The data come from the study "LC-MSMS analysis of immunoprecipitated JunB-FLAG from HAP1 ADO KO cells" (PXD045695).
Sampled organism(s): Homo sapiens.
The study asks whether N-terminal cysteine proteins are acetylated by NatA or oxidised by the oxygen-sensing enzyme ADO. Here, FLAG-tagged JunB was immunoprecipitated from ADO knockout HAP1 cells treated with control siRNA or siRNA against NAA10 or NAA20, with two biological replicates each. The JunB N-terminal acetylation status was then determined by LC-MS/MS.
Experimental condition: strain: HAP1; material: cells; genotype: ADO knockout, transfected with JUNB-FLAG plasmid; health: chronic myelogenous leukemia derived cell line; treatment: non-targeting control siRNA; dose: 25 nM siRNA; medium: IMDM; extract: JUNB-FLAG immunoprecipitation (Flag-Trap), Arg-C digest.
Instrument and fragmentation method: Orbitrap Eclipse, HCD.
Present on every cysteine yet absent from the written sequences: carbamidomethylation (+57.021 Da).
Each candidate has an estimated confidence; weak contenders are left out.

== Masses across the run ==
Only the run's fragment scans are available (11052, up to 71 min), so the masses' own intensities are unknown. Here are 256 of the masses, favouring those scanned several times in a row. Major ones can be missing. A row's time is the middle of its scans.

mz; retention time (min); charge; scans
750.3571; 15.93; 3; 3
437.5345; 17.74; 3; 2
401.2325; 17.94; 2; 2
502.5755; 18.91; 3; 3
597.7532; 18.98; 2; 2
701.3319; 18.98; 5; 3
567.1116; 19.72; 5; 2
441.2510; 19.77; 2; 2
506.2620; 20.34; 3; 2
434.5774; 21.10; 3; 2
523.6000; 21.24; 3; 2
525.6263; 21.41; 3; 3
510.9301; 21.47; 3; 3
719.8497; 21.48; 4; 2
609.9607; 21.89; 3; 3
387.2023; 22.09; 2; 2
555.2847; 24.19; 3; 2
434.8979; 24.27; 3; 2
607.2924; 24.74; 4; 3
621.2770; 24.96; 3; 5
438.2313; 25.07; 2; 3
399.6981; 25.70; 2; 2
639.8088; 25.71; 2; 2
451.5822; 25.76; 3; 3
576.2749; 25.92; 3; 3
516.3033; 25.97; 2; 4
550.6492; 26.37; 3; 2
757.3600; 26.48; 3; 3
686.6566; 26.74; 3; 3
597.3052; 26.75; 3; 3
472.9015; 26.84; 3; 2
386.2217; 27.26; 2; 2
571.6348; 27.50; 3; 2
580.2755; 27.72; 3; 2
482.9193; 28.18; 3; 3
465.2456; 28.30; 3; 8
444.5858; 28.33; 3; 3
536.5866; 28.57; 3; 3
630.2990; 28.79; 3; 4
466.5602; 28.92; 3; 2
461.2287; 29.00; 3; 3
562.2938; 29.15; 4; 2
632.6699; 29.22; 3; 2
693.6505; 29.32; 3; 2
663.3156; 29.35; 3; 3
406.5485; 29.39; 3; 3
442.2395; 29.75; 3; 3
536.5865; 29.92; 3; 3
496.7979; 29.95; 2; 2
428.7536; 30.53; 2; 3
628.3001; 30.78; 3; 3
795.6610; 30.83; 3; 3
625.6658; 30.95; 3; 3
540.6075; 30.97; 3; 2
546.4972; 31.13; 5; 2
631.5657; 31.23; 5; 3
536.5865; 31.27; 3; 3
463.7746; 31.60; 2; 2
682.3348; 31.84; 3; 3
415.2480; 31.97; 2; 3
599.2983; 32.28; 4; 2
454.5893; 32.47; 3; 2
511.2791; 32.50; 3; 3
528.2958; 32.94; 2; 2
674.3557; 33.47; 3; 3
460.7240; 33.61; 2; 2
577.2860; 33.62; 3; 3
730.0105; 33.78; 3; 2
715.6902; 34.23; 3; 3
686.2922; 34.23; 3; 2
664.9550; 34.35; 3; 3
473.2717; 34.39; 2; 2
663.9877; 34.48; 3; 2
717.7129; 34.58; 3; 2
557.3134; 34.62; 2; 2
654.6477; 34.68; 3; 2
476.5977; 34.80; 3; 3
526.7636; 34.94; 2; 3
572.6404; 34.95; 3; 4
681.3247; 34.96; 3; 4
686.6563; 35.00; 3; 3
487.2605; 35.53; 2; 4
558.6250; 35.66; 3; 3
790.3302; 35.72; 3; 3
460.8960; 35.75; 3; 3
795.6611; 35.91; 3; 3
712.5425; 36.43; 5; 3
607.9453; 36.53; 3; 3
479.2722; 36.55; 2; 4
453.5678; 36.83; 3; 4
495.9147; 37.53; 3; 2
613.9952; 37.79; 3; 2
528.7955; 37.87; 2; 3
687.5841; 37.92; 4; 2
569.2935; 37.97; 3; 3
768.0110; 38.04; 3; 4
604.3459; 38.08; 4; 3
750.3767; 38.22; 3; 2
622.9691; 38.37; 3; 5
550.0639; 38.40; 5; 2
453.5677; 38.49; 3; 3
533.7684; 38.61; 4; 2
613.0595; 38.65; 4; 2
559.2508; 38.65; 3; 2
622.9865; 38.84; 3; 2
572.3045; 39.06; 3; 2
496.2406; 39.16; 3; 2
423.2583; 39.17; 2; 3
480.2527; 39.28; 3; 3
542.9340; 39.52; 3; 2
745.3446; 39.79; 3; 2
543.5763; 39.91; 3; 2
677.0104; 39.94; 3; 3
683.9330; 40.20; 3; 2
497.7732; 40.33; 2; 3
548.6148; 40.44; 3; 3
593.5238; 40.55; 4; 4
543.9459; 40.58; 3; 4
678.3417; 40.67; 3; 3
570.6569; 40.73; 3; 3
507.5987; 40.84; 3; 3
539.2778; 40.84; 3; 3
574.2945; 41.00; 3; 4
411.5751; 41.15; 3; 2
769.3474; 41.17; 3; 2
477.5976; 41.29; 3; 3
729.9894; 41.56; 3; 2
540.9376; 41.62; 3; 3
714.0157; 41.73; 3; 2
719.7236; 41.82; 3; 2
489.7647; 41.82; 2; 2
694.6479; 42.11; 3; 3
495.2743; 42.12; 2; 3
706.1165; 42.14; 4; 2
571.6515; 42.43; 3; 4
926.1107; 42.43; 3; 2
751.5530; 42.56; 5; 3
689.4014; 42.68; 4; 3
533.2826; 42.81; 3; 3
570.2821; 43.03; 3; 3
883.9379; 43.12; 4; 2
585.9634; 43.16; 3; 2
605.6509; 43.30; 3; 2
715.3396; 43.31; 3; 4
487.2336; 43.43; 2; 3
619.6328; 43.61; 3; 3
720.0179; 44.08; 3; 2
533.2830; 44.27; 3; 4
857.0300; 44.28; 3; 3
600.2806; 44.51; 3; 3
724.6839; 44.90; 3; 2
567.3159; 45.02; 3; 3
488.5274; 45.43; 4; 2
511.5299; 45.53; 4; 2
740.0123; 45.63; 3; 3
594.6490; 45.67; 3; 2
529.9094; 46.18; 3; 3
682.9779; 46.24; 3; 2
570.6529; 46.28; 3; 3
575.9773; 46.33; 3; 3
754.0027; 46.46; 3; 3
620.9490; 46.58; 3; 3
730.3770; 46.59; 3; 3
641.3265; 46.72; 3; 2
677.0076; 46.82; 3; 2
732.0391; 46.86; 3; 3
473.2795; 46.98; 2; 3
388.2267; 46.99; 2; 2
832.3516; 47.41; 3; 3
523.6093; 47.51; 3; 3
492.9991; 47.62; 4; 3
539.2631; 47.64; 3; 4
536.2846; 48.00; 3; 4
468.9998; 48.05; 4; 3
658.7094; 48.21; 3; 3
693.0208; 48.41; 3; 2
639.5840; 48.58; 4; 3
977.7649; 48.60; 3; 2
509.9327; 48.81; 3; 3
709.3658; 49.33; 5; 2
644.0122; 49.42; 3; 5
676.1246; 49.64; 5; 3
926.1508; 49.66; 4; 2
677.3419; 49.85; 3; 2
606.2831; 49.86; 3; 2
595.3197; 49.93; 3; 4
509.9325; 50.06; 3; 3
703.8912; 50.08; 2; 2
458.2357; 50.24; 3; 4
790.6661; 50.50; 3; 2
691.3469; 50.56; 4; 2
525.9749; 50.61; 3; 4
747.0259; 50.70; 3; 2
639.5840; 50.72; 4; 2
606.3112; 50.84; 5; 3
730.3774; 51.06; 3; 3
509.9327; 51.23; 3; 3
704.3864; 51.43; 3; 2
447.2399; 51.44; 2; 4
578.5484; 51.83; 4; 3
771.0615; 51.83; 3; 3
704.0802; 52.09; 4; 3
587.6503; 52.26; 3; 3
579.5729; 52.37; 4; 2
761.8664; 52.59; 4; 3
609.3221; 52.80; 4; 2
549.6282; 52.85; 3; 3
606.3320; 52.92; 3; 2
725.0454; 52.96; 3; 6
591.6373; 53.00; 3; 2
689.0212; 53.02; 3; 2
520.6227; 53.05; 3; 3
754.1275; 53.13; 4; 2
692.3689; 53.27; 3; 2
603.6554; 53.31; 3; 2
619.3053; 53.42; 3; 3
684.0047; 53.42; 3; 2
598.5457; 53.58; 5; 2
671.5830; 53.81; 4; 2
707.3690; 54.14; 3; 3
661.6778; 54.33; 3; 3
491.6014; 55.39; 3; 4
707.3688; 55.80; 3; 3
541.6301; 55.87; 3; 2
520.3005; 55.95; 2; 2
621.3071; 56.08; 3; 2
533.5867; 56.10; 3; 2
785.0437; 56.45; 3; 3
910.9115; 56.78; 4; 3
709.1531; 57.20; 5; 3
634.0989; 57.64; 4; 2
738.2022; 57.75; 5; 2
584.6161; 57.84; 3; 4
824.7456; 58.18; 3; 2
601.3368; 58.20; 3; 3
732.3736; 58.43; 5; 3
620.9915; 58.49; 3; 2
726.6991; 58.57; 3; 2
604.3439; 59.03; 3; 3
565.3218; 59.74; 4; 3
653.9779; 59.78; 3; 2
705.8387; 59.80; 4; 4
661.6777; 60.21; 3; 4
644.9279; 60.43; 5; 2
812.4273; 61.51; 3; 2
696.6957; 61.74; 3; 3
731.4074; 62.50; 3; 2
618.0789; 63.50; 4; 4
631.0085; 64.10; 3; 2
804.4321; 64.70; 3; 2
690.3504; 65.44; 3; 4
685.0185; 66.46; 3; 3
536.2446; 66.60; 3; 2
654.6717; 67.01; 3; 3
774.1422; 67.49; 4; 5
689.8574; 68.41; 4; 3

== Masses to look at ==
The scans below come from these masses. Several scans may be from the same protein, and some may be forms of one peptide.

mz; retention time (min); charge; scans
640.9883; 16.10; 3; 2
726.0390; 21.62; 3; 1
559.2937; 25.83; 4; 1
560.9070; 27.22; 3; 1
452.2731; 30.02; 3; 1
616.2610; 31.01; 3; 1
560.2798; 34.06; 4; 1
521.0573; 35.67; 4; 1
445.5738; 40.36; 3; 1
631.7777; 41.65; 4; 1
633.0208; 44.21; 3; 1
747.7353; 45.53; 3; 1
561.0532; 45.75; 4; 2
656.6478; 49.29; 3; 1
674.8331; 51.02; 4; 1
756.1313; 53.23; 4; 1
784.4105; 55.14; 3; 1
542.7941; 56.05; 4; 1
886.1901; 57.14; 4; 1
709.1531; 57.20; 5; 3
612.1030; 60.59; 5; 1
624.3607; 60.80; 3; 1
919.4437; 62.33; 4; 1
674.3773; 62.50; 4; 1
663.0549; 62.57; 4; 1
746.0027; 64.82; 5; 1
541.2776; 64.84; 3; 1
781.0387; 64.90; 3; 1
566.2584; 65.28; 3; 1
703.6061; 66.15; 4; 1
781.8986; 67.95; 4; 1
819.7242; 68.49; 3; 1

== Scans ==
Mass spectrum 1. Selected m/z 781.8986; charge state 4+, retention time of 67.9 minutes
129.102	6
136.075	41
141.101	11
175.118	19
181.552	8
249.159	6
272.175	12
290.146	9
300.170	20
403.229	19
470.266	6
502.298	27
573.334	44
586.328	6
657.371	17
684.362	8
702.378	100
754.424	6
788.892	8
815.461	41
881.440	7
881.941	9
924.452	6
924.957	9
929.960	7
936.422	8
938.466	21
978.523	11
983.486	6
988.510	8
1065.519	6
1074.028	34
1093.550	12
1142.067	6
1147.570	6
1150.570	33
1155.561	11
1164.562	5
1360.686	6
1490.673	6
Explained peaks:
mz,ion
175.118,y(1) +R
290.146,y(2) +D
403.229,y(3) +L
502.298,y(4) +V
573.334,y(5) +A
702.378,y(6) +E
815.461,y(7) +I
978.523,y(8) +Y
1093.550,y(9) +D
1150.570,y(10) +G
300.170,b(2) +LW
586.328,b(5) +SAK
657.371,b(6) +A
754.424,b(7) +P
983.486,b(9) +ND
938.466,b(16)(2+)
1074.028,b(19)(2+) +VGD
1155.561,b(20)(2+) +Y
684.362,y(6)-H2O
924.957,y(16)-H2O(2+)
1360.686,y(24)-H2O(2+)
929.960,b(16)-NH3(2+)
1065.519,b(19)-NH3(2+)
272.175,a(2)
136.075,immonium Y
Suggested sequence: LWSAKAPNDFKLQDFNVGDYIEAVLDR - firm

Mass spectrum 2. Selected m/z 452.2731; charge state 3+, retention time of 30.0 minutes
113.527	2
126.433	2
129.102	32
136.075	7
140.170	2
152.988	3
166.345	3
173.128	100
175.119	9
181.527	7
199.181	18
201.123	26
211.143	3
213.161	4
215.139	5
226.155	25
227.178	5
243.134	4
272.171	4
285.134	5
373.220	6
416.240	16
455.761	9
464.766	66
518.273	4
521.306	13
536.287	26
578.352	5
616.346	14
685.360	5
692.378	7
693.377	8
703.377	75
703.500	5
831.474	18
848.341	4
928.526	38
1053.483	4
Explained peaks:
mz,ion
175.119,y(1) +R
616.346,y(6)
703.377,y(7) +S
831.474,y(8) +K
416.240,y(8)(2+)
928.526,y(9) +P
464.766,y(9)(2+)
521.306,y(10)(2+) +L
201.123,b(2) +TV
685.360,y(7)-H2O
455.761,y(9)-H2O(2+)
173.128,a(2)
199.181,internal LL-CO
211.143,internal LP
213.161,internal VL
226.155,internal PK
227.178,internal LL
Suggested sequence: TVLLPKSGGVVER - firm

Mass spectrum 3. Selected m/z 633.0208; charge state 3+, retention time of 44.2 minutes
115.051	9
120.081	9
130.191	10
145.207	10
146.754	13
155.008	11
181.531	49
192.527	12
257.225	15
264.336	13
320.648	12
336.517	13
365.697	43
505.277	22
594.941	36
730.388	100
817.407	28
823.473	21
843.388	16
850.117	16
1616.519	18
Explained peaks:
mz,ion
505.277,y(5)
730.388,y(7) +PQ
365.697,y(7)(2+)
817.407,y(8) +S
Suggested sequence: QINKIIEQLSPQAATSR - tentative

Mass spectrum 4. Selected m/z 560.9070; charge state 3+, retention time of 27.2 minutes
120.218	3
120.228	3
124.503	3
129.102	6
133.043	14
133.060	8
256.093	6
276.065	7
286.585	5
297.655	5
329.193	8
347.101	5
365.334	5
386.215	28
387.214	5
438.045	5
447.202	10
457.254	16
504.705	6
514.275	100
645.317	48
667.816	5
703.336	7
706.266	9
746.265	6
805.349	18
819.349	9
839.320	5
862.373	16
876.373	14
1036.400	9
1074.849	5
Explained peaks:
mz,ion
329.193,y(3) +PGR
386.215,y(4) +G
457.254,y(5) +A
514.275,y(6) +G
645.317,y(7) +M
805.349,y(8) +C
862.373,y(9) +G
667.816,y(13)(2+)
703.336,y(14)(2+) +A
276.065,b(2) +DC
347.101,b(3) +A
706.266,b(6) +KAC
819.349,b(7) +L
876.373,b(8) +G
1036.400,b(9) +C
133.043,immonium C(cam)
Suggested sequence: DCAKACLGCMGAGPGR - firm

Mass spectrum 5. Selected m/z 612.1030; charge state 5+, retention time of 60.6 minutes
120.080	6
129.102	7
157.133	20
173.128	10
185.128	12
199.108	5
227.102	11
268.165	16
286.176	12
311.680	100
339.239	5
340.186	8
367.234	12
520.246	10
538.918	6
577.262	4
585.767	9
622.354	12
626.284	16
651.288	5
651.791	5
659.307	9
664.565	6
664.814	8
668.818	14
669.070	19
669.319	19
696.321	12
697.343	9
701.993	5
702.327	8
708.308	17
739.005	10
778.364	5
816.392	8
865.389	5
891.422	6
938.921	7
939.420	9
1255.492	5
Explained peaks:
mz,ion
622.354,y(5)
311.680,y(5)(2+)
520.246,y(9)(2+)
585.767,y(10)(2+) +M
651.288,y(11)(2+) +M
708.308,y(12)(2+) +N
538.918,y(14)(3+) +AK
865.389,y(15)(2+) +D
577.262,y(15)(3+)
938.921,y(16)(2+) +F
626.284,y(16)(3+)
659.307,y(17)(3+) +V
701.993,y(18)(3+) +Q
778.364,y(20)(3+) +TQ
891.422,y(23)(3+) +PEL
185.128,b(2) +AL
286.176,b(3) +T
268.165,b(3)-H2O
367.234,b(4)-H2O
157.133,a(2)
199.108,internal PE-CO
227.102,internal PE
340.186,internal PEL
120.080,immonium F
651.791,y(11)(2+) isotope
702.327,y(18)(3+) isotope
939.420,y(16)(2+) isotope
Suggested sequence: ALTVPELTQQVFDAKNMMAACDPRHGR - firm

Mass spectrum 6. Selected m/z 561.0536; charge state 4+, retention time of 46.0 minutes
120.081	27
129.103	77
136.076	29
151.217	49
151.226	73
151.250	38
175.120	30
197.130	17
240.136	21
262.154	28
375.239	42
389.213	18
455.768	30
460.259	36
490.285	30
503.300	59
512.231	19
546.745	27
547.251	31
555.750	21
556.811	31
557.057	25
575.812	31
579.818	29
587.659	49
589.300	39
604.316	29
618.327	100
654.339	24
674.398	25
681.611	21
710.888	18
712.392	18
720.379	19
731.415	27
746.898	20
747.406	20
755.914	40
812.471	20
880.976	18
Explained peaks:
mz,ion
175.120,y(1) +R
262.154,y(2) +S
375.239,y(3) +L
503.300,y(4) +Q
618.327,y(5) +D
731.415,y(6) +L
579.818,b(11)(2+)
720.379,b(14)(2+) +PPS
755.914,b(15)(2+) +A
712.392,y(13)-NH3(2+)
746.898,b(15)-H2O(2+)
747.406,b(15)-NH3(2+)
556.811,precursor-NH3(4+)
557.057,precursor-NH3(4+) isotope
Suggested sequence: SDVEKGGKIIMPPSALDQLSR - good

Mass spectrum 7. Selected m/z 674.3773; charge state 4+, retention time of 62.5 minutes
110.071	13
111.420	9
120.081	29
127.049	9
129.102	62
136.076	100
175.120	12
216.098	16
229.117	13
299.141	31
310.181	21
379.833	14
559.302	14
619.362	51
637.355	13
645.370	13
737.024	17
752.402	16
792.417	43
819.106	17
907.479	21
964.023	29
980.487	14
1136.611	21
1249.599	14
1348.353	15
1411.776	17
Explained peaks:
mz,ion
175.120,y(1) +R
619.362,y(5)
310.181,y(5)(2+)
1136.611,y(10)
792.417,y(14)(2+)
964.023,y(17)(2+) +PFV
110.071,immonium H
120.081,immonium F
Suggested sequence: KLNVNAKPFVPNVHAAEFVPSFLR - tentative

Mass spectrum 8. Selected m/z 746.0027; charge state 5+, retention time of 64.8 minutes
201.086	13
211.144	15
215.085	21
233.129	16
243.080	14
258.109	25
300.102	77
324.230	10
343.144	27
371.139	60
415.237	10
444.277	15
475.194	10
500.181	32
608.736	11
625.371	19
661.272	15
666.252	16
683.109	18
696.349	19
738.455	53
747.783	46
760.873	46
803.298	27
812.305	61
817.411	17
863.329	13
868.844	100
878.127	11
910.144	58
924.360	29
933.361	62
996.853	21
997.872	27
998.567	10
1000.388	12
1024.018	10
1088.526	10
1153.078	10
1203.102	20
Explained peaks:
mz,ion
444.277,y(7)(2+)
696.349,y(11)(2+)
760.873,y(12)(2+) +E
817.411,y(13)(2+) +I
1024.018,y(17)(2+)
1088.526,y(18)(2+) +E
1203.102,y(20)(2+) +TK
910.144,y(23)(3+) +PLI
996.853,y(25)(3+) +PY
415.237,b(4)
625.371,b(6) +PL
738.455,b(7) +I
998.567,b(9) +PY
324.230,internal PLI
Suggested sequence: FPVAPLIPYPLITKEDINAIEMEEDKRDLISR - good

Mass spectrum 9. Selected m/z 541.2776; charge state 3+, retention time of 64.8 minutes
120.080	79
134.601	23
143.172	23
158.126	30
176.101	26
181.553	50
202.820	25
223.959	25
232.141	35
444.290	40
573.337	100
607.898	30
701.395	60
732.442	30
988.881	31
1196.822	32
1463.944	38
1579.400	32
Explained peaks:
mz,ion
232.141,y(2) +GR
444.290,y(4) +VL
573.337,y(5) +E
701.395,y(6) +Q
120.080,immonium F
Suggested sequence: ASNTADTLFQEVLGR - good

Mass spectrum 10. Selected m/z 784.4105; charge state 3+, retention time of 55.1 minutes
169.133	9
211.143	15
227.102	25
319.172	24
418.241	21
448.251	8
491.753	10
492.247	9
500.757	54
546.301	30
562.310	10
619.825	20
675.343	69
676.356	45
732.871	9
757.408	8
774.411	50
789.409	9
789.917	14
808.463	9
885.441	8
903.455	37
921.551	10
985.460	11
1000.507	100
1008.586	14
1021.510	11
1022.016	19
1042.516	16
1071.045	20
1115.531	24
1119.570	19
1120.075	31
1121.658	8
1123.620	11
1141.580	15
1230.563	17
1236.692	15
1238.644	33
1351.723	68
Explained peaks:
mz,ion
319.172,y(3) +SGR
418.241,y(4) +V
546.301,y(5) +Q
675.343,y(6) +E
774.411,y(7) +V
903.455,y(8) +E
1000.507,y(9) +P
500.757,y(9)(2+)
1115.531,y(10) +D
1230.563,y(11) +D
1021.510,y(18)(2+)
1071.045,y(19)(2+) +V
1119.570,y(20)(2+) +P
211.143,b(2) +LP
808.463,b(7)
921.551,b(8) +L
1008.586,b(9) +S
1121.658,b(10) +L
1236.692,b(11) +D
1351.723,b(12) +D
789.409,b(14)(2+) +PE
885.441,y(8)-H2O
491.753,y(9)-H2O(2+)
492.247,y(9)-NH3(2+)
227.102,internal PE
789.917,b(14)(2+) isotope
1022.016,y(18)(2+) isotope
1120.075,y(20)(2+) isotope
Suggested sequence: LPVNVRELSLDDPEVEQVSGR - firm

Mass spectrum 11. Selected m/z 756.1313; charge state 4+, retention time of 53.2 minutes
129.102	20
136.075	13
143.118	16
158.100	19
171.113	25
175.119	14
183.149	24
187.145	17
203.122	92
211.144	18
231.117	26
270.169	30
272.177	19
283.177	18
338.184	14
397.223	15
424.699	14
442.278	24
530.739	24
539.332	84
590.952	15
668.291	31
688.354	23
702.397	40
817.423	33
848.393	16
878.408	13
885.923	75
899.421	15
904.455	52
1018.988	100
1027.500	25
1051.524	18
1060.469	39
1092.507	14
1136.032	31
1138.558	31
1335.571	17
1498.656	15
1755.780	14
Explained peaks:
mz,ion
175.119,y(1) +R
688.354,y(6)
848.393,y(7) +C
424.699,y(7)(2+)
1060.469,y(9) +PD
530.739,y(9)(2+)
885.923,y(15)(2+)
590.952,y(15)(3+)
1092.507,y(19)(2+)
1136.032,y(20)(2+) +S
171.113,b(2) +GI
143.118,a(2)
397.223,internal PIW
Suggested sequence: GIAPIWISGENIPQEKDIPDCPCGAKR - good

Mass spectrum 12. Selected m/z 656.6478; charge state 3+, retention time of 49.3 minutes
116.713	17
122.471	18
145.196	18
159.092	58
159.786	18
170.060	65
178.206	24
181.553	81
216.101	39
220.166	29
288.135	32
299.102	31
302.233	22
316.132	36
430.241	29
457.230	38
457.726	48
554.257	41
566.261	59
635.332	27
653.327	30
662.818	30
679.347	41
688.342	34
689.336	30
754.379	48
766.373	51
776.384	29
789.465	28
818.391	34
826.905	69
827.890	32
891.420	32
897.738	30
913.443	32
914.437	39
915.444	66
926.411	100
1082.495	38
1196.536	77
Explained peaks:
mz,ion
566.261,y(4)
679.347,y(5) +L
766.373,y(6) +S
926.411,y(7) +C
1082.495,y(9) +GV
1196.536,y(10) +N
662.818,y(11)(2+) +K
776.384,y(13)(2+) +NI
826.905,y(14)(2+) +T
891.420,y(15)(2+) +E
316.132,b(2) +WE
818.391,y(14)-NH3(2+)
754.379,b(6)-H2O
288.135,a(2)
159.092,immonium W
Suggested sequence: WETNIKNGVCSLEFDR - firm

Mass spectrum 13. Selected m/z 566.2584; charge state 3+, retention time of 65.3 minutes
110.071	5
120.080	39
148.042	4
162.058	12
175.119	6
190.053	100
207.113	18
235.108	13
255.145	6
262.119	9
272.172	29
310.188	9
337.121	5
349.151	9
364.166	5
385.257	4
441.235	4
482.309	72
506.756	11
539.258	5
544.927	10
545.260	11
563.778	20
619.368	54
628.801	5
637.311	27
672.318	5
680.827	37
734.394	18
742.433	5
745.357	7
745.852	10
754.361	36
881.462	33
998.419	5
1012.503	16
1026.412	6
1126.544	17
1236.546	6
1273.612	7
Explained peaks:
mz,ion
175.119,y(1) +R
272.172,y(2) +P
385.257,y(3) +I
482.309,y(4) +P
619.368,y(5) +H
310.188,y(5)(2+)
734.394,y(6) +D
881.462,y(7) +F
441.235,y(7)(2+)
1012.503,y(8) +M
506.756,y(8)(2+)
1126.544,y(9) +N
563.778,y(9)(2+)
1273.612,y(10) +F
637.311,y(10)(2+)
680.827,y(11)(2+) +S
754.361,y(12)(2+) +F
190.053,b(1) +[Acetyl]-M[Oxidation]
337.121,b(2) +F
255.145,y(2)-NH3
628.801,y(10)-NH3(2+)
672.318,y(11)-NH3(2+)
745.357,y(12)-H2O(2+)
745.852,y(12)-NH3(2+)
162.058,a(1)
544.927,precursor-CH4SO(3+)
207.113,internal FS-CO
235.108,internal FS
262.119,internal FN
349.151,internal SFN
110.071,immonium H
120.080,immonium F
545.260,precursor-CH4SO(3+) isotope
Suggested sequence: [Acetyl]-M[Oxidation]FSFNMFDHPIPR - firm

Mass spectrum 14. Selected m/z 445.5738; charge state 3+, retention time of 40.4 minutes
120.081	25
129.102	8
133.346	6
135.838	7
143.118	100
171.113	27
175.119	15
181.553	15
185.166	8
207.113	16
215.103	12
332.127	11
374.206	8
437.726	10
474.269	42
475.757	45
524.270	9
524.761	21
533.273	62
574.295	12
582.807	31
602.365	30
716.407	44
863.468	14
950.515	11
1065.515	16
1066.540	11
Explained peaks:
mz,ion
175.119,y(1) +R
474.269,y(4) +GLE
602.365,y(5) +K
716.407,y(6) +N
863.468,y(7) +F
950.515,y(8) +S
475.757,y(8)(2+)
533.273,y(9)(2+) +D
582.807,y(10)(2+) +V
171.113,b(2) +GL
524.270,y(9)-H2O(2+)
524.761,y(9)-NH3(2+)
574.295,y(10)-NH3(2+)
143.118,a(2)
215.103,internal VD
120.081,immonium F
Suggested sequence: GLVDSFNKGLER - firm

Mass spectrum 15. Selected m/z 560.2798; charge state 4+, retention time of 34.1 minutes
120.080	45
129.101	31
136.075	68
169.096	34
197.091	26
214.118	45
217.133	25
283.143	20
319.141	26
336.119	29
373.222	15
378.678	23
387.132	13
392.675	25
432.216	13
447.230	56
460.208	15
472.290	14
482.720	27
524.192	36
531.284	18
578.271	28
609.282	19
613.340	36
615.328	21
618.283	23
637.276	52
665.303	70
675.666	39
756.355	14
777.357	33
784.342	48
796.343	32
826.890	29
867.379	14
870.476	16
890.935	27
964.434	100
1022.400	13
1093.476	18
Explained peaks:
mz,ion
447.230,y(4)
578.271,y(5) +M
665.303,y(6) +S
796.343,y(7) +M
867.379,y(8) +A
964.434,y(9) +P
482.720,y(9)(2+)
1093.476,y(10) +E
777.357,y(15)(2+)
826.890,y(16)(2+) +V
890.935,y(17)(2+) +K
675.666,y(19)(3+) +PF
214.118,b(2) +VN
197.091,b(2)-NH3
169.096,internal PA
373.222,internal PFK
472.290,internal PFKV
120.080,immonium F
Suggested sequence: VNPFKVSASSKEPAMSMNSAR - firm

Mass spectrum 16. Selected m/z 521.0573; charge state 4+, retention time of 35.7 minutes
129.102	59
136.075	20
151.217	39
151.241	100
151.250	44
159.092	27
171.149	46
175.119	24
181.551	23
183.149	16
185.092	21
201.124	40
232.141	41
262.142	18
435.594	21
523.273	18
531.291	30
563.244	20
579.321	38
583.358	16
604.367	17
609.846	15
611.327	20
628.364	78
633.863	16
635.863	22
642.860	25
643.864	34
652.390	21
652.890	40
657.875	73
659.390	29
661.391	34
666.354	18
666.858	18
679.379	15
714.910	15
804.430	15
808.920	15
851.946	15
Explained peaks:
mz,ion
175.119,y(1) +R
232.141,y(2) +G
531.291,y(5) +ALD
659.390,y(6) +K
579.321,y(12)(2+)
635.863,y(13)(2+) +L
628.364,y(19)(3+)
661.391,y(20)(3+) +V
171.149,a(2)
Suggested sequence: VVAKDGLKLGSGPSIKALDGR - good

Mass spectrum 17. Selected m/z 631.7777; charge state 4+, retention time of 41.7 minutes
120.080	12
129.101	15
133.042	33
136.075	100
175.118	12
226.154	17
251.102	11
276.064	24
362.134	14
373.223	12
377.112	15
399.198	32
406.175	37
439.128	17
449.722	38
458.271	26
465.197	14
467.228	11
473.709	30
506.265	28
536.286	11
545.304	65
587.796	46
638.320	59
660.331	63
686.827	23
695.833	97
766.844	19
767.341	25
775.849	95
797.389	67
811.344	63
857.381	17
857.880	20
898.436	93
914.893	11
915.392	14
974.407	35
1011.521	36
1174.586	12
Explained peaks:
mz,ion
175.118,y(1) +R
458.271,y(4) +PSV
545.304,y(5) +S
660.331,y(6) +D
797.389,y(7) +H
399.198,y(7)(2+)
898.436,y(8) +T
449.722,y(8)(2+)
1011.521,y(9) +L
506.265,y(9)(2+)
1174.586,y(10) +Y
587.796,y(10)(2+)
638.320,y(11)(2+) +T
695.833,y(12)(2+) +D
775.849,y(13)(2+) +C
857.381,y(14)(2+) +Y
914.893,y(15)(2+) +D
226.154,b(2) +PK
373.223,b(3) +F
536.286,b(4) +Y
811.344,b(6) +CD
406.175,b(6)(2+)
974.407,b(7) +Y
686.827,y(12)-H2O(2+)
766.844,y(13)-H2O(2+)
767.341,y(13)-NH3(2+)
276.064,internal CD
377.112,internal CDT
439.128,internal YCD
120.080,immonium F
133.042,immonium C(cam)
136.075,immonium Y
857.880,y(14)(2+) isotope
915.392,y(15)(2+) isotope
Suggested sequence: PKFYCDYCDTYLTHDSPSVR - firm

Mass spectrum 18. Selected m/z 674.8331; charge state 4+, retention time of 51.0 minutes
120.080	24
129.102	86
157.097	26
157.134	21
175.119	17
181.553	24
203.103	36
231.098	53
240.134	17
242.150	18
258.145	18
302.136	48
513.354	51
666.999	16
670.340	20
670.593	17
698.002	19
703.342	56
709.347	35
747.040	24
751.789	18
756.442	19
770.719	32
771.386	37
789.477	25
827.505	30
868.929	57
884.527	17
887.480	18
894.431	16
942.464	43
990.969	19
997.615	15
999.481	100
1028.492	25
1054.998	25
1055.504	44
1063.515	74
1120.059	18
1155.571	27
Explained peaks:
mz,ion
175.119,y(1) +R
513.354,y(4) +PLK
756.442,y(6) +NE
887.480,y(7) +M
868.929,y(14)(2+)
942.464,y(15)(2+) +F
999.481,y(16)(2+) +N
1063.515,y(17)(2+) +Q
709.347,y(17)(3+)
1120.059,y(18)(2+) +I
747.040,y(18)(3+)
1155.571,y(19)(2+) +A
770.719,y(19)(3+)
157.097,b(2) +GV
258.145,b(3) +T
990.969,y(16)-NH3(2+)
1054.998,y(17)-NH3(2+)
240.134,b(3)-H2O
129.102,a(2)
670.340,precursor-H2O(4+)
203.103,internal TE-CO
231.098,internal TE
242.150,internal IQ
302.136,internal TEA
120.080,immonium F
670.593,precursor-H2O(4+) isotope
1055.504,y(17)-NH3(2+) isotope
Suggested sequence: GVTEAIQNFSFRSQEDMNEPLKR - firm

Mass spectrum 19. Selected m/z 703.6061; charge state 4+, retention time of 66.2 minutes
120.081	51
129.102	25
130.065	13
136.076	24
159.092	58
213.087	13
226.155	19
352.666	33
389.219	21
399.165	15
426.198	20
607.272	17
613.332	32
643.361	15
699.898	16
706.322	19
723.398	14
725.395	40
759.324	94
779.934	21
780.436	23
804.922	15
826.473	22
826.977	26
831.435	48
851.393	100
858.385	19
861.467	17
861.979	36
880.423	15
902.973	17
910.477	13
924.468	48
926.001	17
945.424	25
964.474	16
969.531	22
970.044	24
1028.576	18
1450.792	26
Explained peaks: none
Suggested sequence: unknown

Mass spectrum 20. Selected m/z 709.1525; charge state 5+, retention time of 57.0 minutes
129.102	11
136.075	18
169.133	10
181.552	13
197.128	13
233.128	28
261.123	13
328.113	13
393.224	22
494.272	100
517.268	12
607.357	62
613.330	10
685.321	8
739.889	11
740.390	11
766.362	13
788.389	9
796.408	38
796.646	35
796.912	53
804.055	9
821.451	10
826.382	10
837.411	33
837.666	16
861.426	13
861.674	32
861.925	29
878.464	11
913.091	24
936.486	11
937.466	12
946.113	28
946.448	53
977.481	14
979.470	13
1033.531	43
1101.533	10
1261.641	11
Explained peaks:
mz,ion
393.224,y(3) +FAR
494.272,y(4) +T
607.357,y(5) +I
821.451,y(7) +DV
936.486,y(8) +D
1033.531,y(9) +P
517.268,y(9)(2+)
1261.641,y(11) +DL
977.481,y(18)(2+)
1101.533,y(20)(2+) +TF
197.128,b(2) +VP
946.113,b(26)(3+)
169.133,a(2)
233.128,internal PY-CO
261.123,internal PY
328.113,internal PDD
136.075,immonium Y
946.448,b(26)(3+) isotope
Suggested sequence: VPYPRPGTCPSKTFGGFDSTKDLPDDVITFAR - good

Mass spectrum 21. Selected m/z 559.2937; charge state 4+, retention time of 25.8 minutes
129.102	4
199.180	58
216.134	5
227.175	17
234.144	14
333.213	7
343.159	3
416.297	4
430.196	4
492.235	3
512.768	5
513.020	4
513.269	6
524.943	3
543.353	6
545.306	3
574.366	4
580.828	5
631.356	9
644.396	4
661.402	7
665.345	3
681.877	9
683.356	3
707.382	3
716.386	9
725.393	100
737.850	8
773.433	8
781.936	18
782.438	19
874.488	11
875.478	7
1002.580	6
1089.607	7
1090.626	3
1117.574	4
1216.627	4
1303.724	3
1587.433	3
Explained peaks:
mz,ion
416.297,y(3) +LKR
574.366,y(5) +SA
661.402,y(6) +S
875.478,y(8) +DV
1089.607,y(10) +VD
545.306,y(10)(2+)
683.356,y(18)(3+)
512.768,y(18)(4+)
716.386,y(19)(3+) +V
737.850,b(13)(2+)
492.235,b(13)(3+)
1117.574,precursor(2+)
513.020,y(18)(4+) isotope
513.269,y(18)(4+) 2nd isotope
Suggested sequence: SVHLKEGEQHVDDVSSALKR - good

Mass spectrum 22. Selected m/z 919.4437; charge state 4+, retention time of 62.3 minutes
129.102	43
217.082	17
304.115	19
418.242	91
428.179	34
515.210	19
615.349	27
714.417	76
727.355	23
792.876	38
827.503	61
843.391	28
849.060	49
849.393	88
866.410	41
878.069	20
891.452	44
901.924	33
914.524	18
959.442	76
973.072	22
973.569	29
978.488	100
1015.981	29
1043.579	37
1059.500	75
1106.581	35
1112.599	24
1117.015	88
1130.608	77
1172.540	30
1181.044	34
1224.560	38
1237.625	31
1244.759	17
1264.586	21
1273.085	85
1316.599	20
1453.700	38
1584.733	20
Explained peaks:
mz,ion
418.242,y(4)
891.452,y(9)
978.488,y(10) +S
1106.581,y(11) +K
1237.625,y(12) +M
1453.700,y(14) +SE
727.355,y(14)(2+)
1584.733,y(15) +M
792.876,y(15)(2+)
866.410,y(16)(2+) +F
901.924,y(17)(2+) +A
959.442,y(18)(2+) +D
1015.981,y(19)(2+) +L
1059.500,y(20)(2+) +S
1117.015,y(21)(2+) +D
1181.044,y(22)(2+) +Q
1224.560,y(23)(2+) +S
1273.085,y(24)(2+) +P
849.060,y(24)(3+)
1316.599,y(25)(2+) +S
878.069,y(25)(3+)
615.349,b(6)
714.417,b(7) +V
827.503,b(8) +L
1043.579,b(10) +SE
1130.608,b(11) +S
1172.540,y(22)-NH3(2+)
1112.599,b(11)-H2O
217.082,internal SE
304.115,internal SES
428.179,internal PSQD
515.210,internal PSQDS
849.393,y(24)(3+) isotope
Suggested sequence: LKASSQVLSESPSQDSLDAFMSEMKSGSTLDGVSR - firm

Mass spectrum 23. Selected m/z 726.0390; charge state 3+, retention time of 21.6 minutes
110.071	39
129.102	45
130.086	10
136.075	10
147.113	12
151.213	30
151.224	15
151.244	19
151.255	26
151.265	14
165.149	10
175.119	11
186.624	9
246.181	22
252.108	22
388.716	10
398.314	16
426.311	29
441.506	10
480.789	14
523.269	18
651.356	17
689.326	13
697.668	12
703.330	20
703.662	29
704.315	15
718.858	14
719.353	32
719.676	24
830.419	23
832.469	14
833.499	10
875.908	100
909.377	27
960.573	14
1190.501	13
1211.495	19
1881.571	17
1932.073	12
Explained peaks:
mz,ion
175.119,y(1) +R
909.377,y(8)
1211.495,y(11) +SSQ
875.908,y(16)(2+)
426.311,b(4)
398.314,a(4)
Suggested sequence: KALIPVSQKSSQAEACSESR - tentative

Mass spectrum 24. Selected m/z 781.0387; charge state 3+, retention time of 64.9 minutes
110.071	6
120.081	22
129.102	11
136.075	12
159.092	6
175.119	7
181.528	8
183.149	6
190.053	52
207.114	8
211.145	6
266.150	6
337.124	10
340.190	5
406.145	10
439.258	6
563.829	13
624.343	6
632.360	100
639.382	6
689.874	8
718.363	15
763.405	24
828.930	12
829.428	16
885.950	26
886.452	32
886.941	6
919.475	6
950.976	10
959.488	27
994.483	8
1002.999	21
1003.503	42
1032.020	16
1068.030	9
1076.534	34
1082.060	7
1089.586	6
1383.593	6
Against scan 13, this peptide measures about 644.34 Da heavier. Recurring here: that scan's b(1), b(2) and y(1). Moved by the same mass, divided by the ion's charge: scan 13's y(5)(2+) to 632.360 (y(10)(2+) here), y(7)(2+) to 763.405 (y(12)(2+) here), y(8)(2+) to 828.930 (y(13)(2+) here), y(9)(2+) to 885.950 (y(14)(2+) here), y(10)(2+) to 959.488 (y(15)(2+) here).
Explained peaks:
mz,ion
175.119,y(1) +R
563.829,y(9)(2+)
632.360,y(10)(2+) +H
689.874,y(11)(2+) +D
763.405,y(12)(2+) +F
828.930,y(13)(2+) +M
885.950,y(14)(2+) +N
959.488,y(15)(2+) +F
1002.999,y(16)(2+) +S
1076.534,y(17)(2+) +F
190.053,b(1) +[Acetyl]-M[Oxidation]
337.124,b(2) +F
950.976,y(15)-NH3(2+)
994.483,y(16)-NH3(2+)
1068.030,y(17)-NH3(2+)
406.145,b(3)-H2O
183.149,internal PI-CO
211.145,internal PI
110.071,immonium H
120.081,immonium F
829.428,y(13)(2+) isotope
886.452,y(14)(2+) isotope
1003.503,y(16)(2+) isotope
Suggested sequence: [Acetyl]-M[Oxidation]FSFNMFDHPIPRVFQNR - firm

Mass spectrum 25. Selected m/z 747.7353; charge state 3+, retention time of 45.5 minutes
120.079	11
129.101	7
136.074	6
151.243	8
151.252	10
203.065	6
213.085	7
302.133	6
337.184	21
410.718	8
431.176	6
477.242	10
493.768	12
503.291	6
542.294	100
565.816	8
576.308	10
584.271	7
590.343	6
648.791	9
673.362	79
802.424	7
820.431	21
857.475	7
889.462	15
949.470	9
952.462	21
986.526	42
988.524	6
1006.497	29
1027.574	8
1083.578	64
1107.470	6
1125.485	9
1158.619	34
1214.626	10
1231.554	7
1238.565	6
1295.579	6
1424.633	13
Explained peaks:
mz,ion
503.291,y(4)
889.462,y(8)
986.526,y(9) +P
493.768,y(9)(2+)
1083.578,y(10) +P
542.294,y(10)(2+)
1214.626,y(11) +M
203.065,b(2) +SD
302.133,b(3) +V
431.176,b(4) +E
1027.574,b(10)
1158.619,b(11) +M
Suggested sequence: SDVEKGGKIIMPPSALDQLSR - good
Apparently also in the isolation window: GAPDPRVDDDSLGEFPVTNSR/3 at m/z 748.69, with y(4) 477.242, y(5) 576.308, y(6) 673.362, y(7) 820.431, y(8) 949.470, y(9) 1006.497, b(11) 1125.485, b(12) 1238.565, b(13) 1295.579, b(14) 1424.633

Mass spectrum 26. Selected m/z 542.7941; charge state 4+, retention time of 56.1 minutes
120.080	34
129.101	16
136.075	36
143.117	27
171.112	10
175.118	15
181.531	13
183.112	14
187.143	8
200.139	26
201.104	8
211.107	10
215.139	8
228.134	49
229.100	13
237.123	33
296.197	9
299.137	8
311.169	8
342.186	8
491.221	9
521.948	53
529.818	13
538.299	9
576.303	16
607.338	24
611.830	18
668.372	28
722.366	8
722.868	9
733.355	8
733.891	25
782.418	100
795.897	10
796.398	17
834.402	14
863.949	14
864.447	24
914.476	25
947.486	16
Explained peaks:
mz,ion
175.118,y(1) +R
491.221,y(4) +NSD
733.355,y(6) +NK
834.402,y(7) +T
947.486,y(8) +L
538.299,y(9)(2+) +K
611.830,y(10)(2+) +F
668.372,y(11)(2+) +L
733.891,y(12)(2+) +M
782.418,y(13)(2+) +P
521.948,y(13)(3+)
863.949,y(14)(2+) +Y
576.303,y(14)(3+)
914.476,y(15)(2+) +T
228.134,b(2) +LN
211.107,b(2)-NH3
200.139,a(2)
187.143,internal IT-CO
201.104,internal PM-CO
215.139,internal IT
229.100,internal PM
342.186,internal PML
120.080,immonium F
136.075,immonium Y
864.447,y(14)(2+) isotope
Suggested sequence: LNITYPMLFKLTNKNSDR - firm

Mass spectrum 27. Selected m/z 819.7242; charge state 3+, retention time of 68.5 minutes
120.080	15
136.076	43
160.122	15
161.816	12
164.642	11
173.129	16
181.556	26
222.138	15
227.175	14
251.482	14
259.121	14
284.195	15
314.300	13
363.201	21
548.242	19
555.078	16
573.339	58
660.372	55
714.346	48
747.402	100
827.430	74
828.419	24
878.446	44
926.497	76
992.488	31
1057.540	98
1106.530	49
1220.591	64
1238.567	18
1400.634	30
Explained peaks:
mz,ion
363.201,y(3) +TSR
573.339,y(5) +PL
660.372,y(6) +S
747.402,y(7) +S
878.446,y(8) +M
992.488,y(9) +N
1106.530,y(10) +N
1400.634,y(12) +YM
714.346,b(6)
827.430,b(7) +I
926.497,b(8) +V
1057.540,b(9) +M
1220.591,b(10) +Y
136.076,immonium Y
Suggested sequence: RDLAEEIVMYMNNMSSPLTSR - firm

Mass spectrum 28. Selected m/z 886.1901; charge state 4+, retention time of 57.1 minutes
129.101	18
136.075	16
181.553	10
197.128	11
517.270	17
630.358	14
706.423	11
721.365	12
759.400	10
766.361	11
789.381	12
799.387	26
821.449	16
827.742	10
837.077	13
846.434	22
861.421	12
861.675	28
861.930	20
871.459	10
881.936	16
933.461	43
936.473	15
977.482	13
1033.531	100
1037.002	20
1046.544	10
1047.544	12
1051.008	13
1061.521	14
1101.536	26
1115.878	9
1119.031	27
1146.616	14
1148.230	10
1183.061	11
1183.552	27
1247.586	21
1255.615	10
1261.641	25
Same neutral mass as scan 20, at another charge and at about the same time. Shared peaks include that scan's b(2), y(7), y(8), y(9), y(9)(2+), y(11), y(18)(2+) and y(20)(2+).
Explained peaks:
mz,ion
706.423,y(6)
821.449,y(7) +D
936.473,y(8) +D
1033.531,y(9) +P
517.270,y(9)(2+)
1146.616,y(10) +L
1261.641,y(11) +D
977.482,y(18)(2+)
1051.008,y(19)(2+) +F
1101.536,y(20)(2+) +T
1061.521,y(29)(3+)
1115.878,y(30)(3+) +Y
1148.230,y(31)(3+) +P
861.421,y(31)(4+)
197.128,b(2) +VP
721.365,b(13)(2+)
799.387,b(22)(3+)
837.077,b(23)(3+) +L
881.936,precursor-NH3(4+)
136.075,immonium Y
861.675,y(31)(4+) isotope
861.930,y(31)(4+) 2nd isotope
Suggested sequence: VPYPRPGTCPSKTFGGFDSTKDLPDDVITFAR - good
Apparently also in the isolation window: KKAKVDEFPLCGHMVSDEYEQLSSEALEAAR/4 at m/z 885.18, with y(6) 630.358, y(7) 759.400, y(8) 846.434, y(9) 933.461, y(10) 1046.544

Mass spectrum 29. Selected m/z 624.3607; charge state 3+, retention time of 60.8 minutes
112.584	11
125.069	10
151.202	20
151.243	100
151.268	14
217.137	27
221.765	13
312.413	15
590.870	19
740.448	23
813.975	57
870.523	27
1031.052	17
Explained peaks:
mz,ion
740.448,y(13)(2+)
813.975,y(14)(2+) +F
870.523,y(15)(2+) +L
217.137,a(2)
Suggested sequence: MLFNSVLRQPQLGVLR - tentative

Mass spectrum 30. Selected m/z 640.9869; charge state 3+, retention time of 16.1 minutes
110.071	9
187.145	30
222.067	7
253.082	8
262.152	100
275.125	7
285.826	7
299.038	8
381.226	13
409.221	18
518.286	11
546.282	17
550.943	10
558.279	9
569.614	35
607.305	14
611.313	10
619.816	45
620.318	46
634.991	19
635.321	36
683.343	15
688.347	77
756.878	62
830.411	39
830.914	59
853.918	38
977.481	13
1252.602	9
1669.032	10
Explained peaks:
mz,ion
262.152,y(2) +SR
619.816,y(10)(2+)
688.347,y(11)(2+) +H
756.878,y(12)(2+) +H
853.918,y(14)(2+) +GH
569.614,y(14)(3+)
607.305,y(15)(3+) +L
409.221,b(4)
546.282,b(5) +H
683.343,b(6) +H
830.411,b(14)(2+)
187.145,a(2)
381.226,a(4)
518.286,a(5)
634.991,precursor-H2O(3+)
635.321,precursor-NH3(3+)
275.125,internal HH
110.071,immonium H
620.318,y(10)(2+) isotope
830.914,b(14)(2+) isotope
Suggested sequence: TLGHHHPIRTEQHDSR - good

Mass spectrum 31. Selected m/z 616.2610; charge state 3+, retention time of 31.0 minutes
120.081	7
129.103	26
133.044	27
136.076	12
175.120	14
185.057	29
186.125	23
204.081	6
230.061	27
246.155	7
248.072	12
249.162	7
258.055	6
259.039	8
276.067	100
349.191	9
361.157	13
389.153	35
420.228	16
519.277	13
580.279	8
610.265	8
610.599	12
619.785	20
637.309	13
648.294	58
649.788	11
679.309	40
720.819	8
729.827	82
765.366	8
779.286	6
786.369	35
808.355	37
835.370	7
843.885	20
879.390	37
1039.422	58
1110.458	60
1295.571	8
Explained peaks:
mz,ion
175.120,y(1) +R
246.155,y(2) +A
519.277,y(4) +CL
679.309,y(5) +C
808.355,y(6) +E
879.390,y(7) +A
1039.422,y(8) +C
1110.458,y(9) +A
619.785,y(10)(2+) +K
1295.571,y(11) +G
648.294,y(11)(2+)
729.827,y(12)(2+) +Y
786.369,y(13)(2+) +I
843.885,y(14)(2+) +D
276.067,b(2) +CD
389.153,b(3) +I
720.819,y(12)-H2O(2+)
835.370,y(14)-NH3(2+)
258.055,b(2)-H2O
133.044,a(1)
248.072,a(2)
361.157,a(3)
610.265,precursor-H2O(3+)
610.599,precursor-NH3(3+)
186.125,internal GK
349.191,internal YGK
420.228,internal YGKA
136.076,immonium Y
Suggested sequence: CDIYGKACAECCLAR - firm

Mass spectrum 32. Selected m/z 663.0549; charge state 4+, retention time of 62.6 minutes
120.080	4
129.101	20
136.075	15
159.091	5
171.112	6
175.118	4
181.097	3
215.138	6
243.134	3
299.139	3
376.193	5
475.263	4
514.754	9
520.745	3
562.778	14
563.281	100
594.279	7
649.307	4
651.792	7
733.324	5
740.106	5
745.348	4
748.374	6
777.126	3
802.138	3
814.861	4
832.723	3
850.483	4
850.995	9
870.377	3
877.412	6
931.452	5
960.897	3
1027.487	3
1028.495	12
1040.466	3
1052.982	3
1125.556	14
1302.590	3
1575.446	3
Explained peaks:
mz,ion
175.118,y(1) +R
649.307,y(5)
748.374,y(6) +V
877.412,y(7) +E
1040.466,y(8) +Y
520.745,y(8)(2+)
594.279,y(9)(2+) +F
1302.590,y(10) +D
651.792,y(10)(2+)
733.324,y(11)(2+) +Y
814.861,y(12)(2+) +Y
1052.982,y(16)(2+)
870.377,y(13)-H2O(2+)
129.101,a(2)
120.080,immonium F
136.075,immonium Y
Suggested sequence: GVMEKSFLEYYDFYEVACKDR - firm

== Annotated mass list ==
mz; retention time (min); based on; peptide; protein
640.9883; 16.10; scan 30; TLGHHHPIRTEQHDSR; SEMA3A
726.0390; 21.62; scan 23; KALIPVSQKSSQAEACSESR (uncertain); DTL, if the peptide is right
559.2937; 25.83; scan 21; SVHLKEGEQHVDDVSSALKR; ARAP1
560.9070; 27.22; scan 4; DCAKACLGCMGAGPGR; CRELD1
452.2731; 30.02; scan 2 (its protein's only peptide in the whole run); TVLLPKSGGVVER; CLP1 (rests on one peptide)
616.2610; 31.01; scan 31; CDIYGKACAECCLAR; SEMA3A
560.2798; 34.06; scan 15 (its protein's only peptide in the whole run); VNPFKVSASSKEPAMSMNSAR; WDHD1 (rests on one peptide)
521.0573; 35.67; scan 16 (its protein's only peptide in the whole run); VVAKDGLKLGSGPSIKALDGR; PTTG1 (rests on one peptide)
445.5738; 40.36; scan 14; GLVDSFNKGLER; CRELD1
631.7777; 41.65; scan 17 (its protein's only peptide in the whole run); PKFYCDYCDTYLTHDSPSVR; SNRPC (rests on one peptide)
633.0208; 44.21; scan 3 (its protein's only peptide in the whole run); QINKIIEQLSPQAATSR (uncertain); ERCC6, if the peptide is right (rests on one peptide)
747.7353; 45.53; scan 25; SDVEKGGKIIMPPSALDQLSR; UFD1
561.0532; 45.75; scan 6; SDVEKGGKIIMPPSALDQLSR; UFD1
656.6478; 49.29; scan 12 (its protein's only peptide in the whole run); WETNIKNGVCSLEFDR; DNAAF10 (rests on one peptide)
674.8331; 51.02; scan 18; GVTEAIQNFSFRSQEDMNEPLKR; CLASP2
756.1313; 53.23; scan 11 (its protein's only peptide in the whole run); GIAPIWISGENIPQEKDIPDCPCGAKR; PDCD2 (rests on one peptide)
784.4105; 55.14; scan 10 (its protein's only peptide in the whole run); LPVNVRELSLDDPEVEQVSGR; AARSD1 (rests on one peptide)
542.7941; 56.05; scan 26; LNITYPMLFKLTNKNSDR; UFD1
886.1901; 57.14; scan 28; VPYPRPGTCPSKTFGGFDSTKDLPDDVITFAR; SEMA3A
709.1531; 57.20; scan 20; VPYPRPGTCPSKTFGGFDSTKDLPDDVITFAR; SEMA3A
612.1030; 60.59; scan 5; ALTVPELTQQVFDAKNMMAACDPRHGR; TUBB
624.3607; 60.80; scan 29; MLFNSVLRQPQLGVLR (uncertain); DTL, if the peptide is right
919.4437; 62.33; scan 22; LKASSQVLSESPSQDSLDAFMSEMKSGSTLDGVSR; SLC4A1AP
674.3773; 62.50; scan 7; KLNVNAKPFVPNVHAAEFVPSFLR (uncertain); GSPT2, if the peptide is right
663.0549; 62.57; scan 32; GVMEKSFLEYYDFYEVACKDR; UBE2Z
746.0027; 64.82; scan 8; FPVAPLIPYPLITKEDINAIEMEEDKRDLISR; RBM25
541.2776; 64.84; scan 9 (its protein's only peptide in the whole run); ASNTADTLFQEVLGR; EXOC2 (rests on one peptide)
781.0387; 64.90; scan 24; [Acetyl]-M[Oxidation]FSFNMFDHPIPRVFQNR; UFD1
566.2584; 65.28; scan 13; [Acetyl]-M[Oxidation]FSFNMFDHPIPR; UFD1
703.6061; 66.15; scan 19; unlabelled; -
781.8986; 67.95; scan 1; LWSAKAPNDFKLQDFNVGDYIEAVLDR; PYGB
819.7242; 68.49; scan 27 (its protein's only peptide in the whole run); RDLAEEIVMYMNNMSSPLTSR; DENND4A (rests on one peptide)

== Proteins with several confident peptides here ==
- Scans 4 and 14: 2 peptides of Protein disulfide isomerase CRELD1 (CRELD1, Q96HD1). These scans cover residues 51-62 and 273-288 of its 420 residues.
- Scans 6, 13, 24, 25 and 26: 4 peptides of Ubiquitin recognition factor in ER-associated degradation protein 1 (UFD1, Q92890). These scans cover residues 1-18 and 38-76 of its 307 residues.
- Scans 20, 28, 30 and 31: 3 peptides of Semaphorin-3A (SEMA3A, Q14563). These scans cover residues 204-219, 373-404 and 517-531 of its 771 residues.